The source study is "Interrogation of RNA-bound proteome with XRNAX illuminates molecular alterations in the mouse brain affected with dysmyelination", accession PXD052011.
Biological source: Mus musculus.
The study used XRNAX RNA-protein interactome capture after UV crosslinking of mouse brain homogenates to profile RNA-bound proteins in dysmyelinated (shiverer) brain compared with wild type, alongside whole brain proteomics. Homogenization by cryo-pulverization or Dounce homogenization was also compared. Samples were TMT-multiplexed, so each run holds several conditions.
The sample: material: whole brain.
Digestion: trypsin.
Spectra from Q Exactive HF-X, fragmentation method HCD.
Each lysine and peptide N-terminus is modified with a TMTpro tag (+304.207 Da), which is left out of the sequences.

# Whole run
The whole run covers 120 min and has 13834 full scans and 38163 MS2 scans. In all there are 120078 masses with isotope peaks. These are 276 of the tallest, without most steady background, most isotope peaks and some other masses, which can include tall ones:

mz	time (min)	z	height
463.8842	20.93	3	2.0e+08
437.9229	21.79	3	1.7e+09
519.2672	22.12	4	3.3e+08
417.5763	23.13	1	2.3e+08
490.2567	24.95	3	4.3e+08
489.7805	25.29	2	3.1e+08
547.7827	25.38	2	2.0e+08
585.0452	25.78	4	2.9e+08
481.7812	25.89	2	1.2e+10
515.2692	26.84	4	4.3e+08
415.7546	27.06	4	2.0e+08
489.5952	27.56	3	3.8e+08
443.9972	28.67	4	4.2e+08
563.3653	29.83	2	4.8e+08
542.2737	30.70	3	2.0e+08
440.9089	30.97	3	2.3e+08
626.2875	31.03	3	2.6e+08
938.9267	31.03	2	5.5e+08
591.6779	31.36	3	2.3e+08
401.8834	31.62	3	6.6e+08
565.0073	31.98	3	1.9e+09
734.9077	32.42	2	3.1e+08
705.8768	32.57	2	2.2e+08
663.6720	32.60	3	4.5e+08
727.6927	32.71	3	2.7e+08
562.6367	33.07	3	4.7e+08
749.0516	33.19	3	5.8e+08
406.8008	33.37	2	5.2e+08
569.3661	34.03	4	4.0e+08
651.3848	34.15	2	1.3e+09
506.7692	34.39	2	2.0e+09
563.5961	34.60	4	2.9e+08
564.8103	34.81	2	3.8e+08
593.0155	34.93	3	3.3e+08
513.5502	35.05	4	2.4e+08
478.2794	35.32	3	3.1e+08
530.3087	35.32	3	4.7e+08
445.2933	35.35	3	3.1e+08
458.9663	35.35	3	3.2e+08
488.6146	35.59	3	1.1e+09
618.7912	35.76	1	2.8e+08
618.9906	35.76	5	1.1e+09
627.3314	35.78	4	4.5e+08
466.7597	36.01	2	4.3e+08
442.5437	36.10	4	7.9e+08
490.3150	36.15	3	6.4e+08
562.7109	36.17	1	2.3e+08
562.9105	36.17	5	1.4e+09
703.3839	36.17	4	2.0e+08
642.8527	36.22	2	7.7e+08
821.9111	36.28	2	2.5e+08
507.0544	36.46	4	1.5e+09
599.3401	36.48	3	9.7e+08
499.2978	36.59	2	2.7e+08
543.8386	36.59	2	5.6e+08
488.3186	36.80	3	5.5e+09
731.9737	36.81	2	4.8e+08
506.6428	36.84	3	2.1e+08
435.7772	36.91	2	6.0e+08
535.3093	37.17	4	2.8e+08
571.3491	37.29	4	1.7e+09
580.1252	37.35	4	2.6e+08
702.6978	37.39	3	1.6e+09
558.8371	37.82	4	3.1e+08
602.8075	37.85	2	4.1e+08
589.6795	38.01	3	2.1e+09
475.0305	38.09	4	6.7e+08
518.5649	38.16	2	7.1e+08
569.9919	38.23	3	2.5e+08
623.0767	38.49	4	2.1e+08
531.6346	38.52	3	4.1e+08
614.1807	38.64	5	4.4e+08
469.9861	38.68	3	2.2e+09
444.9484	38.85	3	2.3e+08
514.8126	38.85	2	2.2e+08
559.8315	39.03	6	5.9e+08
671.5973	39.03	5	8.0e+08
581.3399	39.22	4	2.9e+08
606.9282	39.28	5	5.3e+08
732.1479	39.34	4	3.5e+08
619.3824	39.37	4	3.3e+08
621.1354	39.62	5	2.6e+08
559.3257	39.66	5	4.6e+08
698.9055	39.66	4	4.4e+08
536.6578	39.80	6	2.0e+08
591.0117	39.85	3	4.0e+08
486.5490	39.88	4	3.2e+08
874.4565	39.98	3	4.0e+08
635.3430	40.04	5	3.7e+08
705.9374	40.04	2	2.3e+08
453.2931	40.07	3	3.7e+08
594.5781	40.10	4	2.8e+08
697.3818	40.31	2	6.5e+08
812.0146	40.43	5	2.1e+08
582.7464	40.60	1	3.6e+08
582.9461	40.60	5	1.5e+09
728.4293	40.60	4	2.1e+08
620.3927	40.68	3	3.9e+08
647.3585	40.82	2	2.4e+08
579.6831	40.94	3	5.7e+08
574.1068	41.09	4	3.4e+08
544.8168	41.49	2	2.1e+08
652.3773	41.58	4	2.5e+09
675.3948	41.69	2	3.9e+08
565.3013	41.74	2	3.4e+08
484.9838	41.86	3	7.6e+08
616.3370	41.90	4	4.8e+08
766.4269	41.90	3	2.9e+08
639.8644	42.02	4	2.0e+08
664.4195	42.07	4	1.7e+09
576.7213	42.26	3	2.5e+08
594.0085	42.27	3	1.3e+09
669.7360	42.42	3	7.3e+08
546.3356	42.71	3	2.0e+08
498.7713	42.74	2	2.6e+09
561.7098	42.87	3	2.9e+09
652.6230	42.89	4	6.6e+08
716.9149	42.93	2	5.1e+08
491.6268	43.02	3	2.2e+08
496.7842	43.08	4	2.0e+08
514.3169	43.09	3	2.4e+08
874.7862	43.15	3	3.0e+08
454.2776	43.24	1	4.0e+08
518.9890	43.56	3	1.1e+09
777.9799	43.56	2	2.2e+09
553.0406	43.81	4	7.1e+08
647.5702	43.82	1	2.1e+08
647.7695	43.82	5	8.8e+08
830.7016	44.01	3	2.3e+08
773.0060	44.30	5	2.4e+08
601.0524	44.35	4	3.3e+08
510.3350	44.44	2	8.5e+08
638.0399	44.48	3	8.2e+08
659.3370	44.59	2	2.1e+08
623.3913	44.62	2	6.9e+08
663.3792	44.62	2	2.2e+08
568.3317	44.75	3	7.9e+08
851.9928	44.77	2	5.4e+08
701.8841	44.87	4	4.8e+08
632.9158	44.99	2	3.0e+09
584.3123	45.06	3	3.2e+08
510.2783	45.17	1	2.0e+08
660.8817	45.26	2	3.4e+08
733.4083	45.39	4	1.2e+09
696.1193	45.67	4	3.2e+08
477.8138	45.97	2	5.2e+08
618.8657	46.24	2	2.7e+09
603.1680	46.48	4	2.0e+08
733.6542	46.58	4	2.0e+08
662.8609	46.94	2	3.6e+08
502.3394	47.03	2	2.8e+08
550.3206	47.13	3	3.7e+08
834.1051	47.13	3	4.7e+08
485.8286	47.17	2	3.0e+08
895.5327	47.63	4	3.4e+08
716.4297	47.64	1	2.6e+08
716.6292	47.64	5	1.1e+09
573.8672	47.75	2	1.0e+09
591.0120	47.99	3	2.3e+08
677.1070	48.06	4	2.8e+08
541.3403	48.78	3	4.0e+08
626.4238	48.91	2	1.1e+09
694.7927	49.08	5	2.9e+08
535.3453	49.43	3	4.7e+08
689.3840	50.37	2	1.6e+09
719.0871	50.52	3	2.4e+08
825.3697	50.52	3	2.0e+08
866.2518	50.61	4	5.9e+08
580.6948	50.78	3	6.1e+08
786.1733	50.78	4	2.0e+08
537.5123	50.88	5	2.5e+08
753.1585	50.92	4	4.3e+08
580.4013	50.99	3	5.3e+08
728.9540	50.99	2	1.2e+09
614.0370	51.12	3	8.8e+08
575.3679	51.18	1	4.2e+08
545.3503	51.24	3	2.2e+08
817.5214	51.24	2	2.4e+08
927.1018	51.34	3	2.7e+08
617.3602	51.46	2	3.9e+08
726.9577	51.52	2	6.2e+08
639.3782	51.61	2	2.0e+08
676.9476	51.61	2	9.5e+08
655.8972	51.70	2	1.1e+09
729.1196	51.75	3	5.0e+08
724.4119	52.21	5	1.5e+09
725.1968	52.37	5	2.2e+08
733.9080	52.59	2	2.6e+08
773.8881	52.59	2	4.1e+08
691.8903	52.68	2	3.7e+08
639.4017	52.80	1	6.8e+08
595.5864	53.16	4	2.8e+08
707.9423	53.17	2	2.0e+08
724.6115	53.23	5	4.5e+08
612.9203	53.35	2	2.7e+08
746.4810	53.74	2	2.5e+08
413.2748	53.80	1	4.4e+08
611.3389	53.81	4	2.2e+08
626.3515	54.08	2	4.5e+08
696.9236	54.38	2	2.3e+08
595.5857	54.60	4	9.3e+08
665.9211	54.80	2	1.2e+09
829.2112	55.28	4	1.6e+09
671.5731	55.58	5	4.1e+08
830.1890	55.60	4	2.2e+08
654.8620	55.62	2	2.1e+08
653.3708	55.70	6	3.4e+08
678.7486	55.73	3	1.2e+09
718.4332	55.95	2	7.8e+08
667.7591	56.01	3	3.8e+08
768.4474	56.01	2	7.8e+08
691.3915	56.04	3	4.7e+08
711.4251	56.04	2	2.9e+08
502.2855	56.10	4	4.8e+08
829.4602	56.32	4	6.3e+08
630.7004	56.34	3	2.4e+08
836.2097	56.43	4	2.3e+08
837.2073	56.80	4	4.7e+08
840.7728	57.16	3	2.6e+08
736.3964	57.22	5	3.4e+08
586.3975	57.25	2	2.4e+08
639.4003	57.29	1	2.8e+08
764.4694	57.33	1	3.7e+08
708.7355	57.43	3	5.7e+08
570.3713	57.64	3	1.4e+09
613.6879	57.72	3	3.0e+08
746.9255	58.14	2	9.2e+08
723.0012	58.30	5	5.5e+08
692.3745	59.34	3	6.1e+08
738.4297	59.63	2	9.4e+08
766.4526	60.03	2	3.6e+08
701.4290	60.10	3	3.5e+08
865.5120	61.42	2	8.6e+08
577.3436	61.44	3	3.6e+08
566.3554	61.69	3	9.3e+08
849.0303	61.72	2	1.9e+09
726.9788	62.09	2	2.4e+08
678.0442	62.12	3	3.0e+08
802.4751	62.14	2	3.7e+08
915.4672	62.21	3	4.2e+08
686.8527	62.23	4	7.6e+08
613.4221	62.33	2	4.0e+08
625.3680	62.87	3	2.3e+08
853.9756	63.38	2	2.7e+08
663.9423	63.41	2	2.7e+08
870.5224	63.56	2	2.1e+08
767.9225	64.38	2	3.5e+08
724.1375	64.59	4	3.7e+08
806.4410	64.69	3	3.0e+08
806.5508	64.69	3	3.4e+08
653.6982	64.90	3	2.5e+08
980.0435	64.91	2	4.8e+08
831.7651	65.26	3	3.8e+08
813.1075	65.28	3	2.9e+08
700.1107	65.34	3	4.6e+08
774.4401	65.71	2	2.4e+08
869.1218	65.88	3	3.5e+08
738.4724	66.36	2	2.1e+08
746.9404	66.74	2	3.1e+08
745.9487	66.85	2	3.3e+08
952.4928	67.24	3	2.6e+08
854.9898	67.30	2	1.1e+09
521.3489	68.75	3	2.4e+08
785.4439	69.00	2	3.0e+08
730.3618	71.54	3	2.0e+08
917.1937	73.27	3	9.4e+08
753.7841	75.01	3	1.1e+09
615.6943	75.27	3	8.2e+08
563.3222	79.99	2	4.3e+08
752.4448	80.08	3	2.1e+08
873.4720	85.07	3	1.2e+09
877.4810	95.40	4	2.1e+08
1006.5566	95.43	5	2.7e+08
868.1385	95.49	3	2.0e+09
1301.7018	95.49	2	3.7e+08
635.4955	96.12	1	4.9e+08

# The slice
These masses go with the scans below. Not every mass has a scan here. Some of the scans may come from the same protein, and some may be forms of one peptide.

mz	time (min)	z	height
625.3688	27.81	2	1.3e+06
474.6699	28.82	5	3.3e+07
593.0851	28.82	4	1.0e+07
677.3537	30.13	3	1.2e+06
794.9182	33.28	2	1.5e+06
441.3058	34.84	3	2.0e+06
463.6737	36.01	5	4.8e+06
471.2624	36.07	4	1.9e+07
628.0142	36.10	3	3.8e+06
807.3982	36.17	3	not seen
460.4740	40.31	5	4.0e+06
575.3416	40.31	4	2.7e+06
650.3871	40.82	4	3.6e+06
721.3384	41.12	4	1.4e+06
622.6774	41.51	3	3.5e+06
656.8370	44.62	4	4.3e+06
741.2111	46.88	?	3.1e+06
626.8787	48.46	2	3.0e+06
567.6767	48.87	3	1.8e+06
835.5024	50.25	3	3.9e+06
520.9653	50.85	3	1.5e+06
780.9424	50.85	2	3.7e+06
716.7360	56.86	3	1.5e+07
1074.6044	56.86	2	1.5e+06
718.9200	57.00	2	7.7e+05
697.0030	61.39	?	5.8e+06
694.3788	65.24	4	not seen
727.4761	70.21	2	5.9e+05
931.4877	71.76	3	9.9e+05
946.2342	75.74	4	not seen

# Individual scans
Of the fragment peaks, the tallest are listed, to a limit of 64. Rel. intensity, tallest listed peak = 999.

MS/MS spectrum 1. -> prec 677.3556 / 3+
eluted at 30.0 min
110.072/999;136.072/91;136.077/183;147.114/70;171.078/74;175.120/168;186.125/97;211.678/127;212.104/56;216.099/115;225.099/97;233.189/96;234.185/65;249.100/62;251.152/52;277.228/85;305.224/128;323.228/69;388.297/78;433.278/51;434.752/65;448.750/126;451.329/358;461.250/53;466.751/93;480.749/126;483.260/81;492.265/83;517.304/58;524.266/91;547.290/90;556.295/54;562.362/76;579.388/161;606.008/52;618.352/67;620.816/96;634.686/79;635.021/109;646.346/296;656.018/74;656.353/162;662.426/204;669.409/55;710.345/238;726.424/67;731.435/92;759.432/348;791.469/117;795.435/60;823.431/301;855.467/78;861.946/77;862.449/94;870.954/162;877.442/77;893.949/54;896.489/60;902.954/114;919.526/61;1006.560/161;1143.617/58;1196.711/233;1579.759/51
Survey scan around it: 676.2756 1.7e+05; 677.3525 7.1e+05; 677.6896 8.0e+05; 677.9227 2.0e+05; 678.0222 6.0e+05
Leading candidate: M[Oxidation]EELHSQEM[Oxidation]QK, confident, 99%
Source protein: Splicing factor, proline- and glutamine-rich (Sfpq, Q8VIJ6)
Peak identities: imm. H (110.072), y1 (451.329), b5 2+ (480.749), y5-H2O 2+ (483.260), y5 2+ (492.265), b2-CH4SO (517.304), b6 2+ (524.266), y2-NH3 (562.362), y2 (579.388), b3-CH4SO (646.346), parent-CH4SO 3+ (656.018), parent-CH4SO 3+ isotope (656.353), y3-CH4SO (662.426), b3 (710.345), y3 (726.424), b4-CH4SO (759.432), y4-CH4SO (791.469), a4 (795.435), b4 (823.431), y4 (855.467), b5-CH4SO (896.489), y5-CH4SO (919.526), y6-CH4SO (1006.560), y7-CH4SO (1143.617)

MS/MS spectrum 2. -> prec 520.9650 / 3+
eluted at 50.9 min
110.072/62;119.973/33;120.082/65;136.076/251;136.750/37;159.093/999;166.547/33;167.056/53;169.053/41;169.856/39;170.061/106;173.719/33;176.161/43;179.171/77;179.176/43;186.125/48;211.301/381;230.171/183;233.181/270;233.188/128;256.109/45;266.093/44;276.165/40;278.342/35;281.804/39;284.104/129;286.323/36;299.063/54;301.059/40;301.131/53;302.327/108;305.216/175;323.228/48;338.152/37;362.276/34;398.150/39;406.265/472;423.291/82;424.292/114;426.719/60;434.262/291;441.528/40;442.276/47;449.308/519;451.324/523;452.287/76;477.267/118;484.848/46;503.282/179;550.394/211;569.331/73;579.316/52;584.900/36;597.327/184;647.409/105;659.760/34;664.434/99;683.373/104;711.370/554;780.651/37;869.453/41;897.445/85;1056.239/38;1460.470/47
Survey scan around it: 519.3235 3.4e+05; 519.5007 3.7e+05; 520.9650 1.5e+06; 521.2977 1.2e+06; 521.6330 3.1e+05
Leading candidate: EYNWNVK, confident, 99%
Source protein: RNA polymerase II-associated factor 1 homolog (Paf1, Q8K2T8)
Peak identities: imm. Y (136.076), imm. W (159.093), int NW (301.131), tag ion (305.216), a1 (406.265), b1 (434.262), y1 (451.324), y2 (550.394), a2 (569.331), b2-H2O (579.316), b2 (597.327), y3-NH3 (647.409), y3 (664.434), a3 (683.373), b3 (711.370), a4 (869.453), b4 (897.445)

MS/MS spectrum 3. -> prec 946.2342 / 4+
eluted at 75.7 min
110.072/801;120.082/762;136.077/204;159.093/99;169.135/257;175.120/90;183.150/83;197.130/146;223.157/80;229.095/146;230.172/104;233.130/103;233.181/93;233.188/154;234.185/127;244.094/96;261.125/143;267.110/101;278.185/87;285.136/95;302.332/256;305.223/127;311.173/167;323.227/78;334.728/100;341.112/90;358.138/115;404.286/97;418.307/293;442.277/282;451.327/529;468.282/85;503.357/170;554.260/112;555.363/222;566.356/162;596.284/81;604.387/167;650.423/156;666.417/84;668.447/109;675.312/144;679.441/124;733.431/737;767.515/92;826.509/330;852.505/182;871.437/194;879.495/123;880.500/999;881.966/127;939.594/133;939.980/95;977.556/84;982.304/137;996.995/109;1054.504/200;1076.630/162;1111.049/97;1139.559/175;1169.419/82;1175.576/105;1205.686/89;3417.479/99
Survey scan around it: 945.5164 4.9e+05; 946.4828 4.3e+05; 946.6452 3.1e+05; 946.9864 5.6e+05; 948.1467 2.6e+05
Leading candidate: LWEFPVNNEAGLDDDGSEFHEHIFLDK, confident, 99%
Source protein: Small ribosomal subunit protein mS31 (Mrps31, Q61733)
Peak identities: imm. H (110.072), imm. F (120.082), imm. W (159.093), int PV-CO (169.135), int PV (197.130), int NN (229.095), int NE (244.094), int HE (267.110), int FH (285.136), int PVN (311.173), int NNE (358.138), b1 (418.307), y1 (451.327), int PVNNE (554.260), y2 (566.356), b2 (604.387), y3 (679.441), b3 (733.431), y4 (826.509), a4 (852.505), b4 (880.500), y12 2+ (881.966), y5 (939.594), b5 (977.556), y14 2+ (996.995), y15 2+ (1054.504), b6 (1076.630), y16 2+ (1111.049), y17 2+ (1139.559), y7 (1205.686)

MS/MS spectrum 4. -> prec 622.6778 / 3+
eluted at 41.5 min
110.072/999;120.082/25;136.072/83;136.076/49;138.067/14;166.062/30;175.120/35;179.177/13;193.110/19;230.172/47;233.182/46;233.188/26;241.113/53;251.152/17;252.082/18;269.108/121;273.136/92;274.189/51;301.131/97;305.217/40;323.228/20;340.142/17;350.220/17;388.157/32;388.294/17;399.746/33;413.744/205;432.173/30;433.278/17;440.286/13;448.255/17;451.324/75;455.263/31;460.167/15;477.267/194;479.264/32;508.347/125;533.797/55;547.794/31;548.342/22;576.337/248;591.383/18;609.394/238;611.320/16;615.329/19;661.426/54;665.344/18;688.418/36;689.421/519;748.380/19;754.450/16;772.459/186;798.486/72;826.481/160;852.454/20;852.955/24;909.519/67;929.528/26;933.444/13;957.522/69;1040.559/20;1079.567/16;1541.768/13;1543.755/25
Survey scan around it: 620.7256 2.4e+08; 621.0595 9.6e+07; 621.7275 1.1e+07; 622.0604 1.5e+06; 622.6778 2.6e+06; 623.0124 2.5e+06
Leading candidate: GDVLHMHYTGK, fairly confident, 90%
Source protein: Peptidyl-prolyl cis-trans isomerase FKBP2 (Fkbp2, P45878)
Peak identities: imm. H (110.072), imm. Y (136.076), int HM-CO (241.113), int LH (251.152), int HM (269.108), int HY-CO (273.136), int HY (301.131), tag ion (305.217), int VLH (350.220), b5 2+ (413.744), int MHY (432.173), y1 (451.324), y5 2+ (455.263), b2 (477.267), b6 2+ (479.264), y2 (508.347), b7 2+ (547.794), a3 (548.342), b3 (576.337), y3-H2O (591.383), y3 (609.394), a4 (661.426), b4 (689.421), y4-H2O (754.450), y4 (772.459), a5 (798.486), b5 (826.481), y5 (909.519), a6 (929.528), b6 (957.522), y6 (1040.559)

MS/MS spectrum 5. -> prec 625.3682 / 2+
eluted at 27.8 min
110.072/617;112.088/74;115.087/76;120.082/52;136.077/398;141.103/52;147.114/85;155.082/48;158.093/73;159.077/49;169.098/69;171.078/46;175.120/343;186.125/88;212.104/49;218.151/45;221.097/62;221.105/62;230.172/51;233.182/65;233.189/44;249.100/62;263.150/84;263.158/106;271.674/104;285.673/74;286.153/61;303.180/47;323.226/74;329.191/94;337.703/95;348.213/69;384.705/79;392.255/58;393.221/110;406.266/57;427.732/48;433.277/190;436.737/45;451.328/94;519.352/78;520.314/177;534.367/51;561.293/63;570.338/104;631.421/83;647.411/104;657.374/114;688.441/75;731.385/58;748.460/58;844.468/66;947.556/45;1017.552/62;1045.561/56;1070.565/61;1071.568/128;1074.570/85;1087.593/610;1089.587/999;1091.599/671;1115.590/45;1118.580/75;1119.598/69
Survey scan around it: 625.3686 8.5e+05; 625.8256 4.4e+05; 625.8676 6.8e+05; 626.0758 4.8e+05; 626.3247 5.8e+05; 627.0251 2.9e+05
Leading candidate: TIQTQAQR, leaning, 75%; other, doubtful, 25%
Source protein: RNA polymerase II-associated factor 1 homolog (Paf1, Q8K2T8), if the peptide is right
Peak identities: imm. R-NH3 (112.088), y1-NH3 (158.093), y1 (175.120), y2-NH3 (286.153), y2 (303.180), b1 (406.266), b2 (519.352), b3 (647.411), y6 (731.385), b4 (748.460), y7 (844.468), b6 (947.556)

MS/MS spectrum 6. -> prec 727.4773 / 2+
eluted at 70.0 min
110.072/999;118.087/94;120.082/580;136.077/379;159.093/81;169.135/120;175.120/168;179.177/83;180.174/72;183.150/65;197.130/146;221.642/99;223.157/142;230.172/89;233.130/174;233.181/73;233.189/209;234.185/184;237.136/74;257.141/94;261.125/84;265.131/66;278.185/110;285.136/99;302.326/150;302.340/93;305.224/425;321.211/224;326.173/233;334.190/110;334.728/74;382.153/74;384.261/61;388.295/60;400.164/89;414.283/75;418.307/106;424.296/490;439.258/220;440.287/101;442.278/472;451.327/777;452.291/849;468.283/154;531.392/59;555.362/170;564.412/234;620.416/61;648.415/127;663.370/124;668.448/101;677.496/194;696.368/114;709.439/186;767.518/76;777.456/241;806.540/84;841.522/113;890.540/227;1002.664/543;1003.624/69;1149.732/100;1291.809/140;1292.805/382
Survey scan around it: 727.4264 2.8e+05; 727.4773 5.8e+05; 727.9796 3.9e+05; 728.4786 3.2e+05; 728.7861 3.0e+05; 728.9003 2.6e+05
Leading candidate: FPVELIK, tentative, 45%; FPVEIIK, tentative, 45%
Source protein: Amphoterin-induced protein 1 (Amigo1, Q80ZD8)
Peak identities (top candidate): imm. F (120.082), int PVE (326.173), a1 (424.296), int PVEL (439.258), y1 (451.327), b1 (452.291), y2 (564.412), a3 (620.416), b3 (648.415), y3 (677.496), b4 (777.456), y4 (806.540), b5 (890.540), y6 (1002.664), b6 (1003.624)

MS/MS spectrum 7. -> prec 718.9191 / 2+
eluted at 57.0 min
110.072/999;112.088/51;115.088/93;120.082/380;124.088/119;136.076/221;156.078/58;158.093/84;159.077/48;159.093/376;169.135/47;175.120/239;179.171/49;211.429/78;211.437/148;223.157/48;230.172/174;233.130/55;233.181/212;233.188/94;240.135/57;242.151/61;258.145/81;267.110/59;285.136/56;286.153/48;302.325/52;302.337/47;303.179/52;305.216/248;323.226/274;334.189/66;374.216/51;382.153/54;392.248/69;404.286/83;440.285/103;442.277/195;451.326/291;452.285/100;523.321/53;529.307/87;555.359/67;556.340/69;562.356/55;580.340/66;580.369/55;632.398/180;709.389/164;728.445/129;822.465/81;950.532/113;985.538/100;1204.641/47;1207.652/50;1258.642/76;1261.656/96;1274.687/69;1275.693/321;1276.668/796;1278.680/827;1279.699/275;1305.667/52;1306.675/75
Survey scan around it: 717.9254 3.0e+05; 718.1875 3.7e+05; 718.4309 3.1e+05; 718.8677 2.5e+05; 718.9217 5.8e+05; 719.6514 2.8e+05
Leading candidate: FQELQLAAGR, confident, 99%
Source protein: Keratin, type II cytoskeletal 73 (Krt73, Q6NXH9) (or a close relative)
Peak identities: imm. R-NH3 (112.088), imm. F (120.082), y1-NH3 (158.093), y1 (175.120), y3-NH3 (286.153), y3 (303.179), tag ion (305.216), y4 (374.216), b1 (452.285), b2 (580.340), b3 (709.389), y7 (728.445), b4 (822.465), b5 (950.532), y9 (985.538)

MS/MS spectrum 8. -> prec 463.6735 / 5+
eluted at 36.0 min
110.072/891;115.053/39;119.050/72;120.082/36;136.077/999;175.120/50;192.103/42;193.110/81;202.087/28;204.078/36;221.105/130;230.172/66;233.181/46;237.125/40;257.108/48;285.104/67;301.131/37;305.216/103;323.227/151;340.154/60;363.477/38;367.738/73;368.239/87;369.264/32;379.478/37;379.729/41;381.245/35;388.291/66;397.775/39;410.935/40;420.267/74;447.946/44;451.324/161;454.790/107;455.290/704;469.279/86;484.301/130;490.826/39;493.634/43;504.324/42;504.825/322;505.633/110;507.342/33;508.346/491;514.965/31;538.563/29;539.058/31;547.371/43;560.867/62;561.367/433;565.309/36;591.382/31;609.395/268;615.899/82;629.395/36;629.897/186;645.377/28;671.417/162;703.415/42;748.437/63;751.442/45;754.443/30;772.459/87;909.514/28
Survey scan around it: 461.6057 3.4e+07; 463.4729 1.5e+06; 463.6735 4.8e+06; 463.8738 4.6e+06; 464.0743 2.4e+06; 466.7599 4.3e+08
Against scan 4, this peptide measures about 448.32 Da heavier. Shared peaks include scan 4's y1, y2, y3, y4 and y5. Moved by the same mass, divided by the ion's charge: that scan's b6 2+ to 703.415 (b7 2+ here).
Leading candidate: KGDVLHM[Oxidation]HYTGK, confident, 99%
Source protein: Peptidyl-prolyl cis-trans isomerase FKBP2 (Fkbp2, P45878)
Peak identities: imm. H (110.072), imm. Y (136.077), int HM[Oxidation]-CO (257.108), int HM[Oxidation] (285.104), int HY (301.131), tag ion (305.216), b1 2+ (369.264), b2 2+ (397.775), b6 3+ (420.267), y1 (451.324), b3 2+ (455.290), b7 3+ (469.279), b4 2+ (504.825), y2 (508.346), b8 3+ (514.965), b5 2+ (561.367), y3-H2O (591.382), y3 (609.395), b6 2+ (629.897), b7 2+ (703.415), y4-H2O (754.443), y4 (772.459), y5 (909.514)

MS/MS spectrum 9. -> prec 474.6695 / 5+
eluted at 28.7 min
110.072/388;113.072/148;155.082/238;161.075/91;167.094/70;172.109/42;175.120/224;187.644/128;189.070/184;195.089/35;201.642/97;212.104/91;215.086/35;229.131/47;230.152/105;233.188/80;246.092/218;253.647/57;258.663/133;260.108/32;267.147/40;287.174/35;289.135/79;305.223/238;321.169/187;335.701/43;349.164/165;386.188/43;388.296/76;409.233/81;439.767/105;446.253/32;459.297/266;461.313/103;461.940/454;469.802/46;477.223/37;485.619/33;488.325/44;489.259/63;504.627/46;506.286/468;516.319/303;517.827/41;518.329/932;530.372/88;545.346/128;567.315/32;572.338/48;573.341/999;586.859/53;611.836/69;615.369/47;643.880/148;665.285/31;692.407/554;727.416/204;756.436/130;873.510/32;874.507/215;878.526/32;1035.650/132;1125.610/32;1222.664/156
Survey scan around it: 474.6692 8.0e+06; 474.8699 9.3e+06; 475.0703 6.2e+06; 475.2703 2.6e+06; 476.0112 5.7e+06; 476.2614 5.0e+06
Leading candidate: PGGGPGMGAPGGHPKPPHR, confident, 99%
Source protein: Splicing factor, proline- and glutamine-rich (Sfpq, Q8VIJ6)
Peak identities: imm. H (110.072), int GP (155.082), int GM-CO (161.075), int GH-CO (167.094), y1 (175.120), int GM (189.070), int GH (195.089), int GGP (212.104), int GMG (246.092), y4 2+ (253.647), int MGA (260.108), int PGGH (349.164), y3 (409.233), b2 (459.297), y10 3+ (461.940), y5 2+ (469.802), y11 3+ (485.619), a3 (488.325), y4-NH3 (489.259), y12 3+ (504.627), y4 (506.286), b3 (516.319), y6 2+ (518.329), int PK (530.372), a4 (545.346), y14 3+ (567.315), b4 (573.341), y7 2+ (586.859), y8 2+ (615.369), y9 2+ (643.880), y10 2+ (692.407), b6 (727.416), y12 2+ (756.436), int PGGHPK (878.526), y6 (1035.650)

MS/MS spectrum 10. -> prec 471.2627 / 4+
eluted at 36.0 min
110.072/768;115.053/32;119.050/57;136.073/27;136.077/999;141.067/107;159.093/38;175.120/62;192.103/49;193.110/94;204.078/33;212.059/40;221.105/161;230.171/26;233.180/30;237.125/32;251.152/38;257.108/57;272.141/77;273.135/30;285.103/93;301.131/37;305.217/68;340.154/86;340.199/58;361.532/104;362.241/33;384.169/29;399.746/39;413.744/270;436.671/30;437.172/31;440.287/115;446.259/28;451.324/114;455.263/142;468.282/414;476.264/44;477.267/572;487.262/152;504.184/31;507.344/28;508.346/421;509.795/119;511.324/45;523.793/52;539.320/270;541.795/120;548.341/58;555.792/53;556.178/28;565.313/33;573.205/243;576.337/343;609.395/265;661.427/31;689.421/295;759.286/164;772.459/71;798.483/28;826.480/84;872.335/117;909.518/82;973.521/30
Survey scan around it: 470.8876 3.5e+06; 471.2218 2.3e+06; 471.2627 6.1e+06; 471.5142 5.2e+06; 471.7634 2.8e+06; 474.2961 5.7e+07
Compared with scan 4, the neutral mass is about 16.01 Da heavier. Recurring here: scan 4's b5, b5 2+, y1, y2, y3, y4, y5 and y5 2+. Moved by the same mass, divided by the ion's charge: that scan's b6 to 973.521, b6 2+ to 487.262, b7 2+ to 555.792.
Leading candidate: GDVLHM[Oxidation]HYTGK, confident, 99%
Source protein: Peptidyl-prolyl cis-trans isomerase FKBP2 (Fkbp2, P45878)
Peak identities: imm. H (110.072), imm. Y (136.077), int LH (251.152), int HM[Oxidation]-CO (257.108), int HY-CO (273.135), int HM[Oxidation] (285.103), int HY (301.131), tag ion (305.217), b1 (362.241), b5 2+ (413.744), y5-H2O 2+ (446.259), y1 (451.324), y5 2+ (455.263), b2 (477.267), b6 2+ (487.262), y2 (508.346), a3 (548.341), b7 2+ (555.792), b3 (576.337), y3 (609.395), a4 (661.427), b4 (689.421), y4 (772.459), a5 (798.483), b5 (826.480), y5 (909.518), b6 (973.521)

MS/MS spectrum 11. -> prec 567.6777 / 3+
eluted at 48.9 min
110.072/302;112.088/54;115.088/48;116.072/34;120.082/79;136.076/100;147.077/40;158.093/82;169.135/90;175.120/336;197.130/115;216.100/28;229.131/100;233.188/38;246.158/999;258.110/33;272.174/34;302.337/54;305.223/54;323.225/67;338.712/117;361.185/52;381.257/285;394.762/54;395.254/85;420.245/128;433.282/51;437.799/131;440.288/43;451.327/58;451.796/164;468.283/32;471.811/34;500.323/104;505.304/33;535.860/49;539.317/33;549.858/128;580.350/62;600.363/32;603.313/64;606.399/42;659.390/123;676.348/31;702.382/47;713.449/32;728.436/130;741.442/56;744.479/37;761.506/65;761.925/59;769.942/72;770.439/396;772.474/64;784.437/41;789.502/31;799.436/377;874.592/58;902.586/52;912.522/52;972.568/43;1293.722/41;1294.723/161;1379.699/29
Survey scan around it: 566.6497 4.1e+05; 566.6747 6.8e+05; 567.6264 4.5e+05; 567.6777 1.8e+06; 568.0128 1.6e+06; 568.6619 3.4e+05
Leading candidate: RTNIIPVIEDAR, fairly confident, 85%; RTNIIPVLEDAR, doubtful, 10%
Source protein: rRNA 2'-O-methyltransferase fibrillarin (Fbl, P35550) (or a close relative)
Peak identities (top candidate): imm. R-NH3 (112.088), y1-NH3 (158.093), int PV-CO (169.135), y1 (175.120), int PV (197.130), int TN (216.100), y2-NH3 (229.131), y2 (246.158), b3 2+ (338.712), y3 (361.185), b4 2+ (395.254), b5 2+ (451.796), b6 2+ (500.323), b7 2+ (549.858), y5 (603.313), b8 2+ (606.399), b3-NH3 (659.390), y6 (702.382), b10 2+ (728.436), a4 (761.506), b4-NH3 (772.474), b4 (789.502), y7 (799.436), a5 (874.592), b5 (902.586), y8 (912.522)

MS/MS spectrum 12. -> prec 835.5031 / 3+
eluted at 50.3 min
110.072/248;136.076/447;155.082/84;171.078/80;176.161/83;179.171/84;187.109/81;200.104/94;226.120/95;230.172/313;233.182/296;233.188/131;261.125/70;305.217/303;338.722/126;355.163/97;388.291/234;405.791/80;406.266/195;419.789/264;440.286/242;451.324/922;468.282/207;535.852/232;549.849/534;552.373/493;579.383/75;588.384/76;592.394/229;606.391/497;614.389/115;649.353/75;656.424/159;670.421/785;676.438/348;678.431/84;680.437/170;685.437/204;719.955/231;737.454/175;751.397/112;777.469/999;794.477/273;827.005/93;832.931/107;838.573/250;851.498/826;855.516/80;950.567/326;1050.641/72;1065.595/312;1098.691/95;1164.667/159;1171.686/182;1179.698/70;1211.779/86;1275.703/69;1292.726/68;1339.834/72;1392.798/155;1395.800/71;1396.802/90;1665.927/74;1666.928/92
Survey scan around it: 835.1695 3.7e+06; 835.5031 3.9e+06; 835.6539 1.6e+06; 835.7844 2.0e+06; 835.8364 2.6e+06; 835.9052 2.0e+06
Relative to scan 11, the neutral mass is about 803.48 Da heavier. Shared peaks include that scan's b7 2+ and b8 2+. Shifted by that mass: that scan's y3 to 1164.667 (y7 here).
Leading candidate: RTNIIPVIEDARHPHK, fairly confident, 90%
Source protein: rRNA 2'-O-methyltransferase fibrillarin (Fbl, P35550)
Peak identities: imm. H (110.072), tag ion (305.217), y1 (451.324), b7 2+ (549.849), y2 (588.384), b8 2+ (606.391), y3 (685.437), b7 (1098.691), y7 (1164.667), b8 (1211.779), y8-H2O (1275.703)

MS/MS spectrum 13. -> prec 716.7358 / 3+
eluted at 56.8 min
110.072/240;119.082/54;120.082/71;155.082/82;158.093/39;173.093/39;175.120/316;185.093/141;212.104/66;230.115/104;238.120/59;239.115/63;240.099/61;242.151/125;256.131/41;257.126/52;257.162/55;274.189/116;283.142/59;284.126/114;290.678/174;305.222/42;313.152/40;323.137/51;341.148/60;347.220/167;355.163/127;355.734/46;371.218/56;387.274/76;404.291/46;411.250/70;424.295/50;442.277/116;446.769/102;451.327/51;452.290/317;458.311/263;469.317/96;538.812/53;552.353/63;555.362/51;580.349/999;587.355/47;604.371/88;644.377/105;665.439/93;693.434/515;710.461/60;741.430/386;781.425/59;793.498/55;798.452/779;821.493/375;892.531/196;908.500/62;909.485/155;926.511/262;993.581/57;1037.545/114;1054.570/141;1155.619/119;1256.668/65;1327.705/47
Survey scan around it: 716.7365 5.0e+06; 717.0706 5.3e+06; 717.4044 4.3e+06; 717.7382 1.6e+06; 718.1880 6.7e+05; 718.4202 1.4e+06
Leading candidate: FQLQATTQQGPGEAIVR, confident, 99%
Source protein: Neural cell adhesion molecule L1 (L1cam, Q6PGJ3)
Peak identities: imm. F (120.082), int GP (155.082), y1-NH3 (158.093), int AT (173.093), y1 (175.120), int GPG (212.104), int TQ (230.115), int QL (242.151), int QQ (257.126), y2-NH3 (257.162), y2 (274.189), int QGP (283.142), int PGE (284.126), int GPGE (341.148), int PGEA (355.163), y7 2+ (371.218), y3 (387.274), a1 (424.295), b1 (452.290), y4 (458.311), a2 (552.353), b2 (580.349), y5 (587.355), y6 (644.377), a3 (665.439), b3 (693.434), y7 (741.430), y8-NH3 (781.425), a4 (793.498), y8 (798.452), b4 (821.493), b5 (892.531), y9-H2O (908.500), y9-NH3 (909.485), y9 (926.511), b6 (993.581), y10-NH3 (1037.545), y10 (1054.570), y11 (1155.619), y12 (1256.668), y13 (1327.705)

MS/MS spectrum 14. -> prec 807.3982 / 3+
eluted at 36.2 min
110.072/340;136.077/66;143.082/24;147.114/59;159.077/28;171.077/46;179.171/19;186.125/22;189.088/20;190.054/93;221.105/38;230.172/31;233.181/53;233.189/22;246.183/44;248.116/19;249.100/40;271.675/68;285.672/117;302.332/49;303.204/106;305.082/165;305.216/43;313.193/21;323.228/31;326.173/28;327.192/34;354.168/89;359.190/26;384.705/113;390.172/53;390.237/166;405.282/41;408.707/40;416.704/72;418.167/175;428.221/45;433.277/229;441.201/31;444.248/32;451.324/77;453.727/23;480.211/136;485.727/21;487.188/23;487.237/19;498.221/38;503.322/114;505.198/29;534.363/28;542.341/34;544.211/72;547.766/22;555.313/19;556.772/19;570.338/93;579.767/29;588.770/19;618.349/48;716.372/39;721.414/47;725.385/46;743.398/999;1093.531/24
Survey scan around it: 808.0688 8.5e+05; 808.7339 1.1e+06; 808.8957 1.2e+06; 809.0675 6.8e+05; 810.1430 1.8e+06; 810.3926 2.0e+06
Leading candidate: none found

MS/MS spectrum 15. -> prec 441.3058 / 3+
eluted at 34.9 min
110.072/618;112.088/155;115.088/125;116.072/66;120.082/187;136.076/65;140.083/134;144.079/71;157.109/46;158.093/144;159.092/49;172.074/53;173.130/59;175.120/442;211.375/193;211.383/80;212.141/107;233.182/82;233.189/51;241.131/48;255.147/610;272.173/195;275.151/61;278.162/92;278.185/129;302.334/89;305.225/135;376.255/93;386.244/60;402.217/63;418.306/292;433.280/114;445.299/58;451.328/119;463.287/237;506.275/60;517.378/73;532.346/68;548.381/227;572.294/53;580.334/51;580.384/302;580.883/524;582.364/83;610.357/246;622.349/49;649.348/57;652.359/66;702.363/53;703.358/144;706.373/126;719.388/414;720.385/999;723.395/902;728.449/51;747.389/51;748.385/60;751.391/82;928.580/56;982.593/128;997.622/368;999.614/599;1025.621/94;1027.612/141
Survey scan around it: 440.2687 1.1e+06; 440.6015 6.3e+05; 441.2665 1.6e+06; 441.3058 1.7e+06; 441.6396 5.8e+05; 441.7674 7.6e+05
Leading candidate: unknown

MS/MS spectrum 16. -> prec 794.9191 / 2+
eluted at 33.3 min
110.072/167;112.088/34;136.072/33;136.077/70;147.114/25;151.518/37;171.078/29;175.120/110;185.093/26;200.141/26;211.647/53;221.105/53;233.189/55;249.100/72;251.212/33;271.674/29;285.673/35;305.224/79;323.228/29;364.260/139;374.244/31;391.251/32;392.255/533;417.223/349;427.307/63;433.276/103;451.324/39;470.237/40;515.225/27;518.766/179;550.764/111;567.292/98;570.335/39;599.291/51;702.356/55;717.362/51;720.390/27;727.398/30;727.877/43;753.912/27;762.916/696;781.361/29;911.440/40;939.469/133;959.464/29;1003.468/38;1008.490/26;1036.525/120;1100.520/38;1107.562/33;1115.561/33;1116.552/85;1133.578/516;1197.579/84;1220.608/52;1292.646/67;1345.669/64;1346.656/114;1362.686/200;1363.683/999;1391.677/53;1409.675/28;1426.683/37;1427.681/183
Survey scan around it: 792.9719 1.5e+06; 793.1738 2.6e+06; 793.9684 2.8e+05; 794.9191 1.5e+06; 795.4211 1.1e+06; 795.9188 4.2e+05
Leading candidate: SPPPGM[Oxidation]GLN[Deamidated]QNR, tentative, 45%; SPPP[Oxidation]GMGLN[Deamidated]QNR, doubtful, 30%; other, doubtful, 25%
Source protein: Splicing factor, proline- and glutamine-rich (Sfpq, Q8VIJ6), if the peptide is right
Peak identities (top candidate): imm. R-NH3 (112.088), y1 (175.120), y3 (417.223), y4-NH3 (515.225), y10-CH4SO 2+ (518.766), y10 2+ (550.764), y11-CH4SO 2+ (567.292), y11 2+ (599.291), y6 (702.356), parent-CH4SO 2+ (762.916), y9-CH4SO (939.469), y9 (1003.468), y10-CH4SO (1036.525), y10 (1100.520), y11-CH4SO (1133.578), y11 (1197.579)

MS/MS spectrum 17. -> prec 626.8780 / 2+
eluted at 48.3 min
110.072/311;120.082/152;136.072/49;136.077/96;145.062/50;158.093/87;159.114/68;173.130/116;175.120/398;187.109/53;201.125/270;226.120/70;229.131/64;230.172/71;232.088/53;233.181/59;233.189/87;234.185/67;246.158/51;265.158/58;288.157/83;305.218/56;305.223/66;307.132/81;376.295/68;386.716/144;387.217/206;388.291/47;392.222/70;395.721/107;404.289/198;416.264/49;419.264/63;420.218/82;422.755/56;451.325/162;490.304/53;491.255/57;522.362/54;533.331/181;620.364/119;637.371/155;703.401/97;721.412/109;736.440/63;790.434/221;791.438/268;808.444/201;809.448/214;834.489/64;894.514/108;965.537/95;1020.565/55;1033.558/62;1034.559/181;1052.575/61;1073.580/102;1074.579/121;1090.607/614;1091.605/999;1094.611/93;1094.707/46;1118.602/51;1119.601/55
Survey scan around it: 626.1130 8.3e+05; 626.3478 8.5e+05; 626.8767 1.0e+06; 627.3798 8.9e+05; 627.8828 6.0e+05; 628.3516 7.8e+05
Leading candidate: NAFVTGIAR, confident, 99%
Source protein: Cytoplasmic FMR1-interacting protein 2 (Cyfip2, Q5SQX6) (or a close relative)
Peak identities: imm. F (120.082), y1-NH3 (158.093), y1 (175.120), y2-NH3 (229.131), y2 (246.158), tag ion (305.218), y4 (416.264), b1 (419.264), b2 (490.304), b3 (637.371), b4 (736.440), y8 (834.489), b6 (894.514)

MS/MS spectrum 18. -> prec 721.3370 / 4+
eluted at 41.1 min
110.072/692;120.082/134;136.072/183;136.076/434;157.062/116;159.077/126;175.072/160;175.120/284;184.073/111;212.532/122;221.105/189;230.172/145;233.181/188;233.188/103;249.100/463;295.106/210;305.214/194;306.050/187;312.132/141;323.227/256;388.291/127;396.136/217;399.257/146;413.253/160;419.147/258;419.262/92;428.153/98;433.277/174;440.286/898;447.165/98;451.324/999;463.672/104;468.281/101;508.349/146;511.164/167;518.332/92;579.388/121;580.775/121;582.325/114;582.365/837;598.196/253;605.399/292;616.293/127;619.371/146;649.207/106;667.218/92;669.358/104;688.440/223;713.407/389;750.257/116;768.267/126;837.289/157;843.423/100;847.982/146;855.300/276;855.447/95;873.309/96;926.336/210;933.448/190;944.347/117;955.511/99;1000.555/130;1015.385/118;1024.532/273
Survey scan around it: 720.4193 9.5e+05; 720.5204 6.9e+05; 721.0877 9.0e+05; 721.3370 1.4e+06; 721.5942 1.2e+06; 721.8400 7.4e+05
Leading candidate: unassigned

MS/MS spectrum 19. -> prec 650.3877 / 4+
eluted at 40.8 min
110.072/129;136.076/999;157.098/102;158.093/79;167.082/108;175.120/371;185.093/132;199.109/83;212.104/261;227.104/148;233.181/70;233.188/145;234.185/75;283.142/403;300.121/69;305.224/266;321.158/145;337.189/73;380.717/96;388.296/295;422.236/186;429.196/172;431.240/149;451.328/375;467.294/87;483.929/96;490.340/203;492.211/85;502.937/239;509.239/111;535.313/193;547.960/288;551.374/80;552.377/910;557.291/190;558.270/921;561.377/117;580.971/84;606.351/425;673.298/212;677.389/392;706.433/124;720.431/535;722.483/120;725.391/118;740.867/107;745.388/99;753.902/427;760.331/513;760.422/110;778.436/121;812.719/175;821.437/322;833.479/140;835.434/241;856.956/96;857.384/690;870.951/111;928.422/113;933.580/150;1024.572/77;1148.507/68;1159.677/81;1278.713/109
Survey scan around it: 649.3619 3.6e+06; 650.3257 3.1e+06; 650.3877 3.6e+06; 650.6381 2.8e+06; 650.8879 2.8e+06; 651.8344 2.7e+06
Leading candidate: TEAATTAGKPEPNAVTK, confident, 99%
Source protein: Microtubule-associated protein 4 (Map4, P27546)
Peak identities: int PNA (283.142), y1 (451.328), y6 2+ (467.294), int PEPNA (509.239), b2 (535.313), y2 (552.377), int AGK (561.377), b3 (606.351), b4 (677.389), b9 2+ (720.431), y4 (722.483), b5-H2O (760.422), b5 (778.436), b11 2+ (833.479), y6 (933.580), y8 (1159.677)

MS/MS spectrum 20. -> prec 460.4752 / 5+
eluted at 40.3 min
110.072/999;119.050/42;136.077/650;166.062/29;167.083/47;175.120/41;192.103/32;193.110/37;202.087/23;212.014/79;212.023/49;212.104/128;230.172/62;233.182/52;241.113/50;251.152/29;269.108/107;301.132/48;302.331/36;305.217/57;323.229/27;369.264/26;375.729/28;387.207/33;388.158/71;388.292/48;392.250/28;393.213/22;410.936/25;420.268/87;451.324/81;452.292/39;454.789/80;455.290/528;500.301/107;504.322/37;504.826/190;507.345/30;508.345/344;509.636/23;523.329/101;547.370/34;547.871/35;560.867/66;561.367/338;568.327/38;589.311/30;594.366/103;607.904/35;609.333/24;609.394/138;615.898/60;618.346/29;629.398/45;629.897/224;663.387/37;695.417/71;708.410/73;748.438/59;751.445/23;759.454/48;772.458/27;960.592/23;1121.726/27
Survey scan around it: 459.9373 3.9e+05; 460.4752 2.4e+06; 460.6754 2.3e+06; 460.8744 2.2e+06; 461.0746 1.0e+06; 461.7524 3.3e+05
Against scan 8, the neutral mass is about 15.99 Da lighter. The peaks in common include that scan's b4 2+, b5 2+, b6 2+, b6 3+, y1, y2, y3 and y4. Moved by the same mass, divided by the ion's charge: scan 8's b7 2+ to 695.417, b8 3+ to 509.636.
Leading candidate: KGDVLHMHYTGK, confident, 99%
Source protein: Peptidyl-prolyl cis-trans isomerase FKBP2 (Fkbp2, P45878)
Peak identities: imm. H (110.072), imm. Y (136.077), int HM-CO (241.113), int LH (251.152), int HM (269.108), int HY (301.132), tag ion (305.217), b1 2+ (369.264), y7 3+ (393.213), b6 3+ (420.268), y1 (451.324), b3 2+ (455.290), b4 2+ (504.826), y2 (508.345), b8 3+ (509.636), b5 2+ (561.367), y7 2+ (589.311), y3 (609.394), b6 2+ (629.897), b7 2+ (695.417), y4 (772.458), b5 (1121.726)

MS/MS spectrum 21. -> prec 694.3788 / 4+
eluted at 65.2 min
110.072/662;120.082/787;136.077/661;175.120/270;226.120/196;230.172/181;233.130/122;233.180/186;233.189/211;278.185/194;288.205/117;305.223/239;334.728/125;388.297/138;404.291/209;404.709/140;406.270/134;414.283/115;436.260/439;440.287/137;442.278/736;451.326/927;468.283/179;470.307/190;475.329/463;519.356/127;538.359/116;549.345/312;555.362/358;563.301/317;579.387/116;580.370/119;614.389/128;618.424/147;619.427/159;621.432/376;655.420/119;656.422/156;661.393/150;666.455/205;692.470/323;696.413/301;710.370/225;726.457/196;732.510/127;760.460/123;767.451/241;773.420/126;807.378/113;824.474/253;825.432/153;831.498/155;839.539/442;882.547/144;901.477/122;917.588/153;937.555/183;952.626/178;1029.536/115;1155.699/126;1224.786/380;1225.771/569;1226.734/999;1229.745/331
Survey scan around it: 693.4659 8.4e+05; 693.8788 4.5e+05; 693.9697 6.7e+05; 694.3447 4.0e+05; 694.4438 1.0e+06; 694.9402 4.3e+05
Leading candidate: unassigned

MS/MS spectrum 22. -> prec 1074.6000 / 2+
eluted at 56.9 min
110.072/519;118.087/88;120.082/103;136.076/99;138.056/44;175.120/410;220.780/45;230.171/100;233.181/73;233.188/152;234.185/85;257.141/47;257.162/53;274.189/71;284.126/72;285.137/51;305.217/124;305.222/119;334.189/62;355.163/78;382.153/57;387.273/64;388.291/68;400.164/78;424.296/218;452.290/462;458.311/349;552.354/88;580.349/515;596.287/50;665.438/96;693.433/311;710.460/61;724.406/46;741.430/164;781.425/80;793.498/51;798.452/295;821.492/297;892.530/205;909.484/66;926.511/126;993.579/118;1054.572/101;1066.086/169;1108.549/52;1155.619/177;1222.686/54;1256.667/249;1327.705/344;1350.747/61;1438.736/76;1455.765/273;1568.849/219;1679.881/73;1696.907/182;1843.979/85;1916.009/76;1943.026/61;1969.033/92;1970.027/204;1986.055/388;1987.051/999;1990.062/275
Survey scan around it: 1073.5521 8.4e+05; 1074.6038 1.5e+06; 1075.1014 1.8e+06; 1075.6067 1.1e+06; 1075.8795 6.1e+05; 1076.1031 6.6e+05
Same neutral mass as scan 13, at another charge and at about the same time. Recurring here: scan 13's y4, y7, y8, y9, y10, y11, y12 and y13.
Leading candidate: FQLQATTQQGPGEAIVR, confident, 99%
Source protein: Neural cell adhesion molecule L1 (L1cam, Q6PGJ3)
Peak identities: imm. F (120.082), y1 (175.120), y2-NH3 (257.162), y2 (274.189), int PGE (284.126), tag ion (305.217), int PGEA (355.163), y3 (387.273), b1 (452.290), y4 (458.311), a2 (552.354), b2 (580.349), a3 (665.438), b3 (693.433), y7-NH3 (724.406), y7 (741.430), y8-NH3 (781.425), a4 (793.498), y8 (798.452), b4 (821.492), b5 (892.530), y9-NH3 (909.484), y9 (926.511), b6 (993.579), y10 (1054.572), parent-NH3 2+ (1066.086), y11 (1155.619), b8 (1222.686), y12 (1256.667), y13 (1327.705), b9 (1350.747), y14-NH3 (1438.736), y14 (1455.765), y15 (1568.849), y16-NH3 (1679.881), y16 (1696.907)

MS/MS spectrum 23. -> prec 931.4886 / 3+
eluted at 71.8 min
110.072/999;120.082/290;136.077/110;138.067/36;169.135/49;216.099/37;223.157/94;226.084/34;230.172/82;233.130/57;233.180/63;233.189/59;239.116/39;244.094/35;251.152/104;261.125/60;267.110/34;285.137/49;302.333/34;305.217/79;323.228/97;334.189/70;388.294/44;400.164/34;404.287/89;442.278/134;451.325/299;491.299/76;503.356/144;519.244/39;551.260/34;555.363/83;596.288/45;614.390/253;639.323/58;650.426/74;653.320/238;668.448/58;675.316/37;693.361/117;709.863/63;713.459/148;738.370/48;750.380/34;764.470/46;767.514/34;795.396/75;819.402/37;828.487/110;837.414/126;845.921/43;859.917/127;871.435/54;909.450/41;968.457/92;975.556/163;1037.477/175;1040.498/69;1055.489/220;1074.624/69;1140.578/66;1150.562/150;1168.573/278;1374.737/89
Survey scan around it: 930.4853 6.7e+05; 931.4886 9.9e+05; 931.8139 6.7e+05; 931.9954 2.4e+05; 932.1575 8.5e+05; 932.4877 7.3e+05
Leading candidate: WSDGSMSLHLGNEVFDVYK, confident, 99%
Source protein: RNA polymerase-associated protein LEO1 (Leo1, Q5XJE5)
Peak identities: imm. H (110.072), imm. F (120.082), imm. Y (136.077), int NE-CO (216.099), int LH-CO (223.157), int NE-H2O (226.084), int NE (244.094), int LH (251.152), tag ion (305.217), y1 (451.325), b1 (491.299), y2 (614.390), b9 2+ (653.320), b3 (693.361), b10 2+ (709.863), y3 (713.459), b11 2+ (738.370), b4 (750.380), b12 2+ (795.396), b5-H2O (819.402), y4 (828.487), b5 (837.414), b13 2+ (859.917), b14 2+ (909.450), b6 (968.457), y5 (975.556), b7-H2O (1037.477), b16 2+ (1040.498), b7 (1055.489), y6 (1074.624), a8 (1140.578), b8-H2O (1150.562), b8 (1168.573), y9 (1374.737)

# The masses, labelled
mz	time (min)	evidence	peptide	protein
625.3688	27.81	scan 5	TIQTQAQR (uncertain)	Paf1, if the peptide is right
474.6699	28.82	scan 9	PGGGPGMGAPGGHPKPPHR	Sfpq
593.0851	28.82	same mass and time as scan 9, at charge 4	PGGGPGMGAPGGHPKPPHR	Sfpq
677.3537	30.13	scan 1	M[Oxidation]EELHSQEM[Oxidation]QK	Sfpq
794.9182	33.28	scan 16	SPPPGM[Oxidation]GLN[Deamidated]QNR (only a guess)	Sfpq, if the peptide is right
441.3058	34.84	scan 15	unknown	-
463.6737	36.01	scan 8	KGDVLHM[Oxidation]HYTGK	Fkbp2
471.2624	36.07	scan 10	GDVLHM[Oxidation]HYTGK	Fkbp2
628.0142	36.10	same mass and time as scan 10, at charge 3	GDVLHM[Oxidation]HYTGK	Fkbp2
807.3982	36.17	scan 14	unknown	-
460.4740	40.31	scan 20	KGDVLHMHYTGK	Fkbp2
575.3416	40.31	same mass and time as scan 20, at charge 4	KGDVLHMHYTGK	Fkbp2
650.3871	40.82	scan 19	TEAATTAGKPEPNAVTK	Map4
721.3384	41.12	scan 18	unknown	-
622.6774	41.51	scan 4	GDVLHMHYTGK	Fkbp2
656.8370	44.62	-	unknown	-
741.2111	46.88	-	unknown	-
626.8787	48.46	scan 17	NAFVTGIAR	Cyfip2 (or a close relative)
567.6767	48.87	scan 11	RTNIIPVIEDAR	Fbl (or a close relative)
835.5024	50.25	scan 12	RTNIIPVIEDARHPHK	Fbl
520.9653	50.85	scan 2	EYNWNVK	Paf1
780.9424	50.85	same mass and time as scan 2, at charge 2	EYNWNVK	Paf1
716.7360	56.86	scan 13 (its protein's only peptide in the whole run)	FQLQATTQQGPGEAIVR	L1cam (rests on one peptide)
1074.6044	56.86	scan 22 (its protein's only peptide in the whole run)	FQLQATTQQGPGEAIVR	L1cam (rests on one peptide)
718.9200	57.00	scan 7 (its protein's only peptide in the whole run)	FQELQLAAGR	Krt73 (or a close relative) (rests on one peptide)
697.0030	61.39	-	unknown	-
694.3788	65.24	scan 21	unknown	-
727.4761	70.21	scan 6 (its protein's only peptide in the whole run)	FPVELIK (I or L uncertain)	Amigo1 (rests on one peptide)
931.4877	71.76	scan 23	WSDGSMSLHLGNEVFDVYK	Leo1
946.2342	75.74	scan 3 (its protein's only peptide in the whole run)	LWEFPVNNEAGLDDDGSEFHEHIFLDK	Mrps31 (rests on one peptide)

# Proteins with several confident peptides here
- Scans 1 and 9: 2 peptides of Splicing factor, proline- and glutamine-rich (Sfpq, Q8VIJ6). These scans cover residues 210-228 and 541-551 of its 699 residues. Scan 16 may belong here too.
- Scans 4, 8, 10 and 20: 2 peptides of Peptidyl-prolyl cis-trans isomerase FKBP2 (Fkbp2, P45878). These scans cover residues 46-57 of its 140 residues.
- Scans 11 and 12: 2 peptides of rRNA 2'-O-methyltransferase fibrillarin (Fbl, P35550). These scans cover residues 213-228 of its 327 residues. 1 of the peptides could also come from a close relative.